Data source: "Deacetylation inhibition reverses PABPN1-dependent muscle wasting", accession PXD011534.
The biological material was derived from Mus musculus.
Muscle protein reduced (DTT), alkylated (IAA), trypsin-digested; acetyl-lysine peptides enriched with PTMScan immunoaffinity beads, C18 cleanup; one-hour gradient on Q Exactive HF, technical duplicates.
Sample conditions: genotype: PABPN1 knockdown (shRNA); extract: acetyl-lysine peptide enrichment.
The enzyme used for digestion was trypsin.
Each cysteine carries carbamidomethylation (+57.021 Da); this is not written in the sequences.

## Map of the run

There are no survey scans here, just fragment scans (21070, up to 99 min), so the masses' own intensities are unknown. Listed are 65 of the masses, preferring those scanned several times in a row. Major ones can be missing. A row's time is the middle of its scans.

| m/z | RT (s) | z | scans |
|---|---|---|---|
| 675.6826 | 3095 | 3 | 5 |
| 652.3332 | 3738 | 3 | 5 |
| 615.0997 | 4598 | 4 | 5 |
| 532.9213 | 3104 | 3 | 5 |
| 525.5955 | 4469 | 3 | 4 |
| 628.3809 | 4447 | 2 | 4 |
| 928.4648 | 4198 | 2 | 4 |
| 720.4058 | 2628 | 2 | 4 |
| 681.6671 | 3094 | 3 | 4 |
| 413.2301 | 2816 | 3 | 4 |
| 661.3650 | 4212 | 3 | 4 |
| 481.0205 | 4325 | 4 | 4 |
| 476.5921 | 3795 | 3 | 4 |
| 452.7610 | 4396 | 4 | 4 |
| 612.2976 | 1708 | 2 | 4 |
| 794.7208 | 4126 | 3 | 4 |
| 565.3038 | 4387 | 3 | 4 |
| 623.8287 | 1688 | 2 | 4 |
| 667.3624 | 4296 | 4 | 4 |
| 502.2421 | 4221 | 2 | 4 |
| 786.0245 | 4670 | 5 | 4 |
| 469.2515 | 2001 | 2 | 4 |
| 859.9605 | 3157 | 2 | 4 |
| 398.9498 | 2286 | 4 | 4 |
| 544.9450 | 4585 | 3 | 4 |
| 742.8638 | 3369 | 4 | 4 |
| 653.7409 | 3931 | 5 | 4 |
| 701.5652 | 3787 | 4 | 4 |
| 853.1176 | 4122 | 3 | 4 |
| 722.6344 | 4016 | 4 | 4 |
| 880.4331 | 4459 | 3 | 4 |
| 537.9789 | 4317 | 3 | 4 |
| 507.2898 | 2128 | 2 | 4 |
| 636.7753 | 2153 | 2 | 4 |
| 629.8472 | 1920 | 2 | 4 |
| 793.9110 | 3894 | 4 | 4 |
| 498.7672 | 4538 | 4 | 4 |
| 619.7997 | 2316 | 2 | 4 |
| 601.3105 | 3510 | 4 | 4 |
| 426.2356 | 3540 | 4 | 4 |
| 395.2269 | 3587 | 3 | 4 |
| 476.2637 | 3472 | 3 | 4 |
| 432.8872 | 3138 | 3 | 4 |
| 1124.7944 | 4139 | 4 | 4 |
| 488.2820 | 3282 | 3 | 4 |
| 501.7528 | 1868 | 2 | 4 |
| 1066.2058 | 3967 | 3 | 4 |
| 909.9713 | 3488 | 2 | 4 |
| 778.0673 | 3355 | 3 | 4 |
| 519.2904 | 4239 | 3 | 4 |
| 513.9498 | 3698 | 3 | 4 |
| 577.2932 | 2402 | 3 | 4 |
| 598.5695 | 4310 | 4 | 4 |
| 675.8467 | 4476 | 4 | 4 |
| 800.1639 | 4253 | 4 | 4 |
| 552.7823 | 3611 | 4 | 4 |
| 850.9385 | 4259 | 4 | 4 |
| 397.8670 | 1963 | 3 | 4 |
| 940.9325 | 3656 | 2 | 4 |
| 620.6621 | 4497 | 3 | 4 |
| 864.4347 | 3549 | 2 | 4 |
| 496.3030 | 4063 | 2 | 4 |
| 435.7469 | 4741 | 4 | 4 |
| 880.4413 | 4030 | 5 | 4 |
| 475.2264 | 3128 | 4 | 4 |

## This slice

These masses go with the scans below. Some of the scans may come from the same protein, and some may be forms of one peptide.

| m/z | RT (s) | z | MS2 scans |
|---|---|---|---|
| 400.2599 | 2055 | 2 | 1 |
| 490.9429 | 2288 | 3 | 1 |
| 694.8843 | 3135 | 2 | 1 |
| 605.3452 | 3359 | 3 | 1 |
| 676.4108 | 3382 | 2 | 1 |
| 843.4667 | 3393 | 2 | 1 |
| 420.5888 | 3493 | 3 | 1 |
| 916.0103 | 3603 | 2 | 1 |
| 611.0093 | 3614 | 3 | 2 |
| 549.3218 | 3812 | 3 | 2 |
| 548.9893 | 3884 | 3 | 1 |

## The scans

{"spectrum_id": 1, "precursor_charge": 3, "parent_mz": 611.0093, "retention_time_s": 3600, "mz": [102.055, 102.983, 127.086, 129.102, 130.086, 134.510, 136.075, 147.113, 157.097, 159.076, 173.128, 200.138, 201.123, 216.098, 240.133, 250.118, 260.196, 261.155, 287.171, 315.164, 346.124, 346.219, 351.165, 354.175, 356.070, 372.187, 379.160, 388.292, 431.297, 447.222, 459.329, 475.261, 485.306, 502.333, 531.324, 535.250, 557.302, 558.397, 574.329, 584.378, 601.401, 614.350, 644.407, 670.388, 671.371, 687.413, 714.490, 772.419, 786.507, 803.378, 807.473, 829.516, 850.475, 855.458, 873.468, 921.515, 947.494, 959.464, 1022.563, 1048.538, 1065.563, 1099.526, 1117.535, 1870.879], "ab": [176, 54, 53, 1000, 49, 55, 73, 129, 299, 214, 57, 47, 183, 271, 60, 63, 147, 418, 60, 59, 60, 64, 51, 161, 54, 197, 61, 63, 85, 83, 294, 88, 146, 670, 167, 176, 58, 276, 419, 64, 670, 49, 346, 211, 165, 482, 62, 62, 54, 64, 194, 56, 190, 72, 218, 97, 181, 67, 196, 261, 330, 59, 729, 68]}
Best match: SAGVKVETTEDLVAK[+43.0058]LK
Match confidence: very likely
Assignments:
ion	m/z
imm. E	102.055
y1-H2O	129.102
y1-NH3	130.086
y1	147.113
b2	159.076
b3	216.098
y2	260.196
a4	287.171
b4	315.164
int(TED)	346.124
y3	431.297
y4-NH3	485.306
y4	502.333
y5-NH3	584.378
y5	601.401
b7	671.371
y6	714.490
b8	772.419
y7	829.516
b9-H2O	855.458
b9	873.468
b11-H2O	1099.526
b11	1117.535

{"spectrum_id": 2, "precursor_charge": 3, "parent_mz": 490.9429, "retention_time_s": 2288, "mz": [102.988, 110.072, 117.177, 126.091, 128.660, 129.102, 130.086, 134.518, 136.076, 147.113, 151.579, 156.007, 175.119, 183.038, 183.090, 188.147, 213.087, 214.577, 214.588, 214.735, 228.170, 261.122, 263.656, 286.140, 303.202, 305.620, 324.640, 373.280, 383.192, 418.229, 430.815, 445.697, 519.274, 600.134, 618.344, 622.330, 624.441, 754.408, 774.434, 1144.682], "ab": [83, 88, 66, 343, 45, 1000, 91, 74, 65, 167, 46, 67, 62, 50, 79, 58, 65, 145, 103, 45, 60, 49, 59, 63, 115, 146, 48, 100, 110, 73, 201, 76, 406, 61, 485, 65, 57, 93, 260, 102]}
Best match: VKPDK[+42.0106]SGVVTDGVK
Match confidence: near certain
Assignments:
ion	m/z
imm. K(ac)-NH3	126.091
y1-H2O	129.102
y1-NH3	130.086
y1	147.113
b2	228.170
y3	303.202
int(PDK[+42.0106])	383.192
y4	418.229
y5	519.274
y6	618.344
y12++	622.330
b7	754.408
y8	774.434

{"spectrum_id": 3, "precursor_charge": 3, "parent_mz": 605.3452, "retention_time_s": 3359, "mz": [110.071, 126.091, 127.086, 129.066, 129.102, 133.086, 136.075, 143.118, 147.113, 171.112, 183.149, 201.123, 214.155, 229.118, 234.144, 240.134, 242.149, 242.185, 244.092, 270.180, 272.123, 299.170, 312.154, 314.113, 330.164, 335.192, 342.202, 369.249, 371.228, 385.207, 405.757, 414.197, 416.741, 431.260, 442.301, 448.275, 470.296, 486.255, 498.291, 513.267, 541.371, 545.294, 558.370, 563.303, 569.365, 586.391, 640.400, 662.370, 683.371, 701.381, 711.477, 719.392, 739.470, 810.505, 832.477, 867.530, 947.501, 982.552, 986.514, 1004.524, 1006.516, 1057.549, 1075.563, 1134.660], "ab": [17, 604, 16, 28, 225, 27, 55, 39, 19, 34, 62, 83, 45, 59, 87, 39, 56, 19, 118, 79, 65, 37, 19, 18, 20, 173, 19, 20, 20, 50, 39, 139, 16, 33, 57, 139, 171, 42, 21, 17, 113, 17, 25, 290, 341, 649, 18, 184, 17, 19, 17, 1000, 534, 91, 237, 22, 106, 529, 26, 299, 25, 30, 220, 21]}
Best match: KIEVVK[+42.0106]AGDLGVDLTSK
Match confidence: near certain
Assignments:
ion	m/z
imm. K(ac)-NH3	126.091
int(AG)	129.066
y1-H2O	129.102
imm. K(ac)	143.118
y1	147.113
int(LG)	171.112
int(EV-CO)	201.123
int(K[+42.0106]A-CO)	214.155
int(EV)	229.118
y2	234.144
int(K[+42.0106]A)	242.149
b2	242.185
int(AGD)	244.092
int(VK[+42.0106])	270.180
int(GVD)	272.123
int(K[+42.0106]AG)	299.170
int(DLT-H2O)	312.154
int(DLT)	330.164
y3	335.192
int(IEV)	342.202
int(VVK[+42.0106])	369.249
b3	371.228
int(DLGV)	385.207
b7++	405.757
int(K[+42.0106]AGD)	414.197
y8++	416.741
a4	442.301
y4	448.275
b4	470.296
int(EVVK[+42.0106])	498.291
a5	541.371
y5-H2O	545.294
y5	563.303
b5	569.365
y6	662.370
y7-H2O	701.381
a6	711.477
y7	719.392
b6	739.470
b7	810.505
y8	832.477
b8	867.530
y9	947.501
b9	982.552
y10-H2O	986.514
y10	1004.524
y11-H2O	1057.549
y11	1075.563

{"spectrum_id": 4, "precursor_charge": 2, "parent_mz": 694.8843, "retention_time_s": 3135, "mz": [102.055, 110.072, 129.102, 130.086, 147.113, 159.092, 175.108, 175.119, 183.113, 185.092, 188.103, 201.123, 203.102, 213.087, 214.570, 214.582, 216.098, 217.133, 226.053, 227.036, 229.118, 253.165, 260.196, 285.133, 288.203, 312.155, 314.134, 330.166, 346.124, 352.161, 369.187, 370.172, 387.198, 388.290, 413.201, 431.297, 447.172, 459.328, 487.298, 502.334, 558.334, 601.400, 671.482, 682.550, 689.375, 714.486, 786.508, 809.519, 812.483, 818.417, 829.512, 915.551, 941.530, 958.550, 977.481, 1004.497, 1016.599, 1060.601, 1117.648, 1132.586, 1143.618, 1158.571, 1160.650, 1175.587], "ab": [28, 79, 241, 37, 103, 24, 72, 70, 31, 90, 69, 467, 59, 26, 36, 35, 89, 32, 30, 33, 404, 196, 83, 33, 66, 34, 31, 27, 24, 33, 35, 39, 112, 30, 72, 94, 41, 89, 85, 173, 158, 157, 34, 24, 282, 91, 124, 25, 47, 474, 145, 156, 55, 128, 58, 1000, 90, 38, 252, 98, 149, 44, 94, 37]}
Relative to scan 1, this peptide measures about 442.25 Da lighter. Recurring here: scan 1's y1, y2, y3, y4, y5, y6 and y7. Shifted by that mass: that scan's b7 to 229.118 (b2 here), b8 to 330.166 (b3 here).
Best match: VETTEDLVAK[+43.0058]LK
Match confidence: very likely
Assignments:
ion	m/z
imm. E	102.055
y1-H2O	129.102
y1-NH3	130.086
y1	147.113
a2	201.123
b2	229.118
y2	260.196
b3-H2O	312.155
b3	330.166
int(TED)	346.124
b4-H2O	413.201
y3	431.297
int(TTED)	447.172
y4	502.334
y5	601.400
y6	714.486
y7-NH3	812.483
y7	829.512
y8-NH3	941.530
y8	958.550
y10-NH3	1143.618
y10	1160.650

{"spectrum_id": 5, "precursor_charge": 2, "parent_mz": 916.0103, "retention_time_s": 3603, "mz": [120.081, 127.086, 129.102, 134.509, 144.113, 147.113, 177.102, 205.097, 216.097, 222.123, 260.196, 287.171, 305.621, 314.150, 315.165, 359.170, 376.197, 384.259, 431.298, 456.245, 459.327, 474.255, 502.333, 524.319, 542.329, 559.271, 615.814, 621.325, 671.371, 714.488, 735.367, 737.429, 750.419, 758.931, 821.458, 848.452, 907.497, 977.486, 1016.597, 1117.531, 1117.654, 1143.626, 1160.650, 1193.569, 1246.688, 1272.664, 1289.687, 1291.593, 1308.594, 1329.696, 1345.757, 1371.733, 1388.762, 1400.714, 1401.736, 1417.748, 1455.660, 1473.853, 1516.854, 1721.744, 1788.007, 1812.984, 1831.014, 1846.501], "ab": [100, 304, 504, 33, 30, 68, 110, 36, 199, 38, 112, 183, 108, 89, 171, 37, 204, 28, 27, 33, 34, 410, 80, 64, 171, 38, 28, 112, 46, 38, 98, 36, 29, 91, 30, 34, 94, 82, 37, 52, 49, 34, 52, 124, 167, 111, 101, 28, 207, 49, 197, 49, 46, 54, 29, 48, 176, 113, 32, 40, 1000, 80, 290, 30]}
The same neutral mass as scan 1, in a different charge state and at about the same time. The peaks in common include that scan's b4, b7, b11, y1, y2, y3, y4 and y6.
Best match: SAGVKVETTEDLVAK[+43.0058]LK
Match confidence: very likely
Assignments:
ion	m/z
y1-H2O	129.102
y1	147.113
b3	216.097
y2	260.196
a4	287.171
b4	315.165
int(GVKV)	384.259
y3	431.298
y4	502.333
b6-H2O	524.319
b6	542.329
b11++	559.271
b12++	615.814
b7	671.371
y6	714.488
y13-NH3++	750.419
y13++	758.931
precursor-NH3++	907.497
b11	1117.531
y10-NH3	1143.626
y10	1160.650
y11-NH3	1272.664
y11	1289.687
b13	1329.696
y12-NH3	1371.733
y12	1388.762
b14	1400.714
y13	1516.854
precursor	1831.014

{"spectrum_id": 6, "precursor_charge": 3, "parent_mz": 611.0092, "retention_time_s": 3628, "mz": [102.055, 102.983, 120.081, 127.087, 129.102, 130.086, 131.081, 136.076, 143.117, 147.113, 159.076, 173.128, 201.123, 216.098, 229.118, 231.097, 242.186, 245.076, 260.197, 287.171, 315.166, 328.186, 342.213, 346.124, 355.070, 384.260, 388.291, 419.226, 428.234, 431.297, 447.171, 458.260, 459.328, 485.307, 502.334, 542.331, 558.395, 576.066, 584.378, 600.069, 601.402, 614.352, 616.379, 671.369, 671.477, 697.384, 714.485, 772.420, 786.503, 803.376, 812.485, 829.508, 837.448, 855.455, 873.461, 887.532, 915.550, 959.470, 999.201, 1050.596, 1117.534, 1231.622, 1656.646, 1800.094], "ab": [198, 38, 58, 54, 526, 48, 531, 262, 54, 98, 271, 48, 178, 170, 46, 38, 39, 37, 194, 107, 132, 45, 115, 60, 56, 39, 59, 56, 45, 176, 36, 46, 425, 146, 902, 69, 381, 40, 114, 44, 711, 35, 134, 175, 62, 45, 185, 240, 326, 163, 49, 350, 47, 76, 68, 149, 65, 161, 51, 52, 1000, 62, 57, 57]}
Same neutral mass as scan 5, at another charge and at about the same time. Shared peaks include scan 5's b6, b7, b11, y1, y2, y3, y4 and y6.
Best match: SAGVKVETTEDLVAK[+43.0058]LK
Match confidence: very likely
Assignments:
ion	m/z
imm. E	102.055
y1-H2O	129.102
y1-NH3	130.086
a2	131.081
y1	147.113
b2	159.076
int(VE-CO)	201.123
b3	216.098
int(VE)	229.118
int(ET)	231.097
y2-H2O	242.186
int(ED)	245.076
y2	260.197
a4	287.171
b4	315.166
int(DLV)	328.186
int(VAK[+43.0058])	342.213
int(TED)	346.124
int(GVKV)	384.260
b9-H2O++	428.234
y3	431.297
int(TTED)	447.171
int(KVET)	458.260
y4-NH3	485.307
y4	502.334
b6	542.331
y5-NH3	584.378
y5	601.402
b7	671.369
y6	714.485
b8	772.420
y7-NH3	812.485
y7	829.508
b9-H2O	855.455
b9	873.461
b11	1117.534

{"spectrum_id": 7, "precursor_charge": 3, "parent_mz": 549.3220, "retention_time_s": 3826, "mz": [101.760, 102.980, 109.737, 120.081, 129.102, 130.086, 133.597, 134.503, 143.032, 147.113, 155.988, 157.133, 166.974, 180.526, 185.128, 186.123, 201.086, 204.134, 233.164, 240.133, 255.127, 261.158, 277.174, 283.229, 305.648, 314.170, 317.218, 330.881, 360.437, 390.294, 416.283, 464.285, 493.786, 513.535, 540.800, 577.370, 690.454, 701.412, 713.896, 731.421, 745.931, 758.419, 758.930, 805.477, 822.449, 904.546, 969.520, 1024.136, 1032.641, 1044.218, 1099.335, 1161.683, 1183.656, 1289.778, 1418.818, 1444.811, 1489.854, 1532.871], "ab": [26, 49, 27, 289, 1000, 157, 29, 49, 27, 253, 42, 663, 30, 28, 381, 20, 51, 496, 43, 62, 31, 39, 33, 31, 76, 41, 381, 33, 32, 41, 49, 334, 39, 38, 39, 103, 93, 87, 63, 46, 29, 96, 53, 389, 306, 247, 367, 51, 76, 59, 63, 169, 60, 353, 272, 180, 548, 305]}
Best match: LAEK[+42.0106]EKVDLLFLGK selected as M+1
Match confidence: near certain
Assignments:
ion	m/z
imm. F	120.081
y1-H2O	129.102
y1-NH3	130.086
y1	147.113
a2	157.133
b2	185.128
y2-H2O	186.123
int(AE)	201.086
y2	204.134
int(LF-CO)	233.164
int(LF)	261.158
b3	314.170
y3	317.218
y4	464.285
y5	577.370
y6	690.454
y7	805.477
y8	904.546
y9	1032.641
y10	1161.683

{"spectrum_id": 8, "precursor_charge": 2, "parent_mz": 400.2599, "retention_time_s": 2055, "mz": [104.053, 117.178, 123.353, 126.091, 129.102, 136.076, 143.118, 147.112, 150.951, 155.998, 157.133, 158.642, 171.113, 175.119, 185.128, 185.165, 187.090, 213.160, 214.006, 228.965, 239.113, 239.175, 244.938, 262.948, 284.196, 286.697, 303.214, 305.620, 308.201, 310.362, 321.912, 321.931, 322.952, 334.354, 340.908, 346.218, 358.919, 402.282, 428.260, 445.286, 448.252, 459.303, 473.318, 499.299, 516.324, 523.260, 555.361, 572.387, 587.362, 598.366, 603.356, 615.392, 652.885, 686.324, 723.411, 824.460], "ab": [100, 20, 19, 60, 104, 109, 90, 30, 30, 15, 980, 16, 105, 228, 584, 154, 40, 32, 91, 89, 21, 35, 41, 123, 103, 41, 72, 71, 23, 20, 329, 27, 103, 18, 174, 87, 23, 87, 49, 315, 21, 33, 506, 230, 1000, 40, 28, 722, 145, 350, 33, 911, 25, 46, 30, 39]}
Best match: ALVAVK[+43.0058]R
Match confidence: very likely
Assignments:
ion	m/z
int(VA-CO)	143.118
a2	157.133
int(VA)	171.113
y1	175.119
b2	185.128
int(LV-CO)	185.165
int(LV)	213.160
b3	284.196
y5++	308.201
y2	346.218
y3-NH3	428.260
y3	445.286
y4-NH3	499.299
y4	516.324
y5-NH3	598.366
y5	615.392

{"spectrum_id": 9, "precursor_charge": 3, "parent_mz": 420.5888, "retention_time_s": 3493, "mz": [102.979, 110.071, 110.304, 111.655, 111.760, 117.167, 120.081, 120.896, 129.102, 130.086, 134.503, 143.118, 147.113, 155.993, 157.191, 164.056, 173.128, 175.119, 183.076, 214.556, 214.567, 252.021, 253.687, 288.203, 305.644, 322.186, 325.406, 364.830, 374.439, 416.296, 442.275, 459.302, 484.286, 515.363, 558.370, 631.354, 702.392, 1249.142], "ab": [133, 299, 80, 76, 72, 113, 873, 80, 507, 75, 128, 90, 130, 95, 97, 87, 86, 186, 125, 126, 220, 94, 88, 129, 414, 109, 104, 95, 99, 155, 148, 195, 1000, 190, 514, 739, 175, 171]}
Best match: RVIDFAVK[+42.0106]IR selected as M+1
Match confidence: very likely
Assignments:
ion	m/z
b2-NH3++	120.081
imm. K(ac)	143.118
y1	175.119
y2	288.203
b4	484.286
b5	631.354
b6	702.392

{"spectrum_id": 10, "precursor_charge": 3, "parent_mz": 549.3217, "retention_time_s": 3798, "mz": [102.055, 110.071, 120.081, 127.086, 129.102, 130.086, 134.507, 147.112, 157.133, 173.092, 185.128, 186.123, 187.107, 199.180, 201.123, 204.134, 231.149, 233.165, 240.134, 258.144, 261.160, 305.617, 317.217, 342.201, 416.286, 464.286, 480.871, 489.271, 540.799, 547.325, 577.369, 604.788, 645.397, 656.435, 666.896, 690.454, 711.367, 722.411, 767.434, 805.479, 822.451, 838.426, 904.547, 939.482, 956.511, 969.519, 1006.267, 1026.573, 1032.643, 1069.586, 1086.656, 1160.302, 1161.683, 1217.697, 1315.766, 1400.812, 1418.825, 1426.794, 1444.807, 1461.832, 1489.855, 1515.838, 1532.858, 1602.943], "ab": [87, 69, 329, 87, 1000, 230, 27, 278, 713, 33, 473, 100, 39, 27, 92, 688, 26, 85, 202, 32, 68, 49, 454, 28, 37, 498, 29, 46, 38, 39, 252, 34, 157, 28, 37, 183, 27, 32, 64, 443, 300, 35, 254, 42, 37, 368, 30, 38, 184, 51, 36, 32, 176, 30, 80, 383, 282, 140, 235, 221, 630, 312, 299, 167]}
Best match: LAEK[+43.0058]EKVDLLFLGK
Match confidence: very likely
Assignments:
ion	m/z
imm. E	102.055
imm. F	120.081
y1-H2O	129.102
y1-NH3	130.086
y1	147.112
a2	157.133
b2	185.128
y2-H2O	186.123
y2-NH3	187.107
y2	204.134
int(LF-CO)	233.165
int(EK-H2O)	240.134
int(EK)	258.144
int(LF)	261.160
y3	317.217
int(DLL)	342.201
y4	464.286
int(DLLF)	489.271
y5	577.369
y11++	666.896
y6	690.454
y12-H2O++	722.411
y7	805.479
y8	904.547
b8-NH3	939.482
b8	956.511
y9	1032.643
b9	1069.586
y10	1161.683
y11-NH3	1315.766
y12-NH3	1444.807
y12	1461.832
y13-NH3	1515.838
y13	1532.858

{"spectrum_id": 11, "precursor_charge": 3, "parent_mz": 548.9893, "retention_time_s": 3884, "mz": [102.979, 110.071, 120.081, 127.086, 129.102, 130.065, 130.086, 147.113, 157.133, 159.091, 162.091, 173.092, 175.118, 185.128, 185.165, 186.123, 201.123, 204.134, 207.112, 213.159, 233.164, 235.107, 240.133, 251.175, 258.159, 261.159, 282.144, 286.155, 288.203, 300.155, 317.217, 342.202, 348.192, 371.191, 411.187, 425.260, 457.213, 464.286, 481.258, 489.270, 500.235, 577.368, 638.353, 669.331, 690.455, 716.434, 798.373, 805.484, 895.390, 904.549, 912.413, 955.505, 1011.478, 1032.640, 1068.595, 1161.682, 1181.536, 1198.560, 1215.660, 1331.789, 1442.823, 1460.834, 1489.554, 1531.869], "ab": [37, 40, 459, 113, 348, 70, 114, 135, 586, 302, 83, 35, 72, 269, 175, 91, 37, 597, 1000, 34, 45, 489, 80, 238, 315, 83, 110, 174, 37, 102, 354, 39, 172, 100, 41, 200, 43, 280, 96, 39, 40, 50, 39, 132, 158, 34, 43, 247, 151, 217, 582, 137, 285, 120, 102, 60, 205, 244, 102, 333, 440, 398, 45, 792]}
Relative to scan 10, this peptide measures about 1.00 Da lighter. Shared peaks include scan 10's y3, y4, y5, y6, y7, y8, y9 and y10. Moved by the same mass: scan 10's b8 to 955.505, b9 to 1068.595, y12 to 1460.834, y13 to 1531.869.
Best match: LAEK[+42.0106]EKVDLLFLGK
Match confidence: near certain
Assignments:
ion	m/z
imm. F	120.081
y1-H2O	129.102
y1-NH3	130.086
y1	147.113
a2	157.133
b2	185.128
y2-H2O	186.123
y2	204.134
int(LF-CO)	233.164
int(LF)	261.159
int(EK[+42.0106]-H2O)	282.144
int(EK[+42.0106])	300.155
y3	317.217
int(DLL)	342.202
int(AEK[+42.0106])	371.191
y4	464.286
int(DLLF)	489.270
int(AEK[+42.0106]E)	500.235
y5	577.368
y6	690.455
y7	805.484
y8	904.549
b8	955.505
y9	1032.640
b9	1068.595
y10	1161.682
y11	1331.789
y12-H2O	1442.823
y12	1460.834
y13	1531.869
Probably co-isolated: SFLVWVNEEDHLR/3 at m/z 548.61, with y1 175.118, b2 235.107, y2 288.203, b3 348.192, y3 425.260, y5 669.331, y6 798.373, y7 912.413, y8 1011.478

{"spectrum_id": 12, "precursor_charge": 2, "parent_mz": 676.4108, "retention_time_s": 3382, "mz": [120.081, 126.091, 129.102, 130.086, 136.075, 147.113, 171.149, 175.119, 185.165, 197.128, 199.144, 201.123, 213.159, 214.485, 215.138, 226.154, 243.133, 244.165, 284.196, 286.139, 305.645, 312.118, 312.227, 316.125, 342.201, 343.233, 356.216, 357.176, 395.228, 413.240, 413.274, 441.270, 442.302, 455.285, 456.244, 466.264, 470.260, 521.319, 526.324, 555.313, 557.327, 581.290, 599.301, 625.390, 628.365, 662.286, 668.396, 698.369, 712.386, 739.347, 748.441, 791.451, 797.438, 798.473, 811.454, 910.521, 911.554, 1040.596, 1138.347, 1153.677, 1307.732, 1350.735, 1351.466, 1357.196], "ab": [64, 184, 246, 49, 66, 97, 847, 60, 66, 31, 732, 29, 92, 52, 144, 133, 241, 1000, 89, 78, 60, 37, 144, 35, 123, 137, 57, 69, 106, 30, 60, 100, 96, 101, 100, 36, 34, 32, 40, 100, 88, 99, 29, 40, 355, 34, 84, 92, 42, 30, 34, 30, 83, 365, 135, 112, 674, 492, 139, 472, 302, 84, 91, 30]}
Best match: VVLELK[+42.0106]ADVVPK
Match confidence: near certain
Assignments:
ion	m/z
imm. K(ac)-NH3	126.091
y1-H2O	129.102
y1-NH3	130.086
y1	147.113
a2	171.149
int(VL-CO)	185.165
int(VP)	197.128
b2	199.144
int(VL)	213.159
int(LE-CO)	215.138
y2-H2O	226.154
int(LE)	243.133
y2	244.165
int(LK[+42.0106])	284.196
int(ADV)	286.139
b3	312.227
int(VLE)	342.201
y3	343.233
int(LEL)	356.216
int(K[+42.0106]AD)	357.176
int(ELK[+42.0106]-H2O)	395.228
int(ELK[+42.0106])	413.240
a4	413.274
b4	441.270
y4	442.302
int(VLEL)	455.285
int(K[+42.0106]ADV)	456.244
int(LK[+42.0106]AD)	470.260
int(LELK[+42.0106])	526.324
y5	557.327
y6	628.365
y7	798.473
b8	910.521
y8	911.554
y9	1040.596
y10	1153.677

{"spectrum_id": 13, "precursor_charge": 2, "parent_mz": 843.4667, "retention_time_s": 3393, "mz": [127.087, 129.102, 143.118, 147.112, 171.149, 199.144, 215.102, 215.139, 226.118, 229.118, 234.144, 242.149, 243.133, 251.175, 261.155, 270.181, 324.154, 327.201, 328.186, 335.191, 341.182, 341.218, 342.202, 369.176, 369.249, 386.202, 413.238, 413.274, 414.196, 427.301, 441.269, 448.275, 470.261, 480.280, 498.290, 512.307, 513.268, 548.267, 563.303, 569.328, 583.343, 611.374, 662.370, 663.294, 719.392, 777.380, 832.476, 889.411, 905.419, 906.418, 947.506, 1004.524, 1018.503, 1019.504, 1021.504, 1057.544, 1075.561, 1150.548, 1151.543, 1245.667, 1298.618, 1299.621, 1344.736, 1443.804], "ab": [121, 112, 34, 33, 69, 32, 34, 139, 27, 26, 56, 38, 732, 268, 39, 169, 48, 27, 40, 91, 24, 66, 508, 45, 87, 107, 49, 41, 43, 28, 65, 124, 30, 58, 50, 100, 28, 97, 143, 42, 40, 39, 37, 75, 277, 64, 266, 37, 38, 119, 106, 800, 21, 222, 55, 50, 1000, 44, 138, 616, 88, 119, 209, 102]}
Relative to scan 3, the neutral mass is about 128.09 Da lighter. The peaks in common include that scan's y4, y5, y6, y7, y8, y9, y10 and y11. Moved by the same mass: that scan's b3 to 243.133 (b2 here), b4 to 342.202 (b3 here), b5 to 441.269 (b4 here), b6 to 611.374 (b5 here).
Best match: IEVVK[+42.0106]AGDLGVDLTSK
Match confidence: near certain
Assignments:
ion	m/z
y1-H2O	129.102
imm. K(ac)	143.118
y1	147.112
int(VV-CO)	171.149
int(VV)	199.144
int(VD)	215.102
a2	215.139
int(EV)	229.118
y2	234.144
int(K[+42.0106]A)	242.149
b2	243.133
int(VK[+42.0106])	270.181
int(EVV)	328.186
y3	335.191
int(VK[+42.0106]A)	341.218
b3	342.202
int(VVK[+42.0106])	369.249
a4	413.274
int(K[+42.0106]AGD)	414.196
b4	441.269
y4	448.275
int(EVVK[+42.0106])	498.290
y5	563.303
b5	611.374
y6	662.370
y7	719.392
y8	832.476
y9	947.506
y10	1004.524
y11-H2O	1057.544
y11	1075.561
y12	1245.667
y13	1344.736
y14	1443.804

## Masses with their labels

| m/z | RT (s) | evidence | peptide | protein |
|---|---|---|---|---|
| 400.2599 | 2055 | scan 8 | ALVAVK[+43.0058]R | Etfb |
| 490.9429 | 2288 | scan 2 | VKPDK[+42.0106]SGVVTDGVK | Etfb |
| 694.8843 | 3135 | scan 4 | VETTEDLVAK[+43.0058]LK | Etfb |
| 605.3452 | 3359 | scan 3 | KIEVVK[+42.0106]AGDLGVDLTSK | Etfb |
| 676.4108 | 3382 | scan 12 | VVLELK[+42.0106]ADVVPK | Ppif |
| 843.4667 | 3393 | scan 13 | IEVVK[+42.0106]AGDLGVDLTSK | Etfb |
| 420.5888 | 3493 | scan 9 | RVIDFAVK[+42.0106]IR selected as M+1 | Etfb |
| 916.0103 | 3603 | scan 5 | SAGVKVETTEDLVAK[+43.0058]LK | Etfb |
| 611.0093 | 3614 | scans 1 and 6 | SAGVKVETTEDLVAK[+43.0058]LK | Etfb |
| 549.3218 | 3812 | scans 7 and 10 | LAEK[+42.0106]EKVDLLFLGK selected as M+1 | Etfb |
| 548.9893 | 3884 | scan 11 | LAEK[+42.0106]EKVDLLFLGK | Etfb |

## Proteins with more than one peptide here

- Scans 1, 2, 3, 4, 5, 6, 7, 8, 9, 10, 11 and 13: 8 peptides of Electron transfer flavoprotein subunit beta (Etfb, Q9DCW4). These scans cover residues 6-35, 111-124, 205-221 and 234-250 of its 255 residues.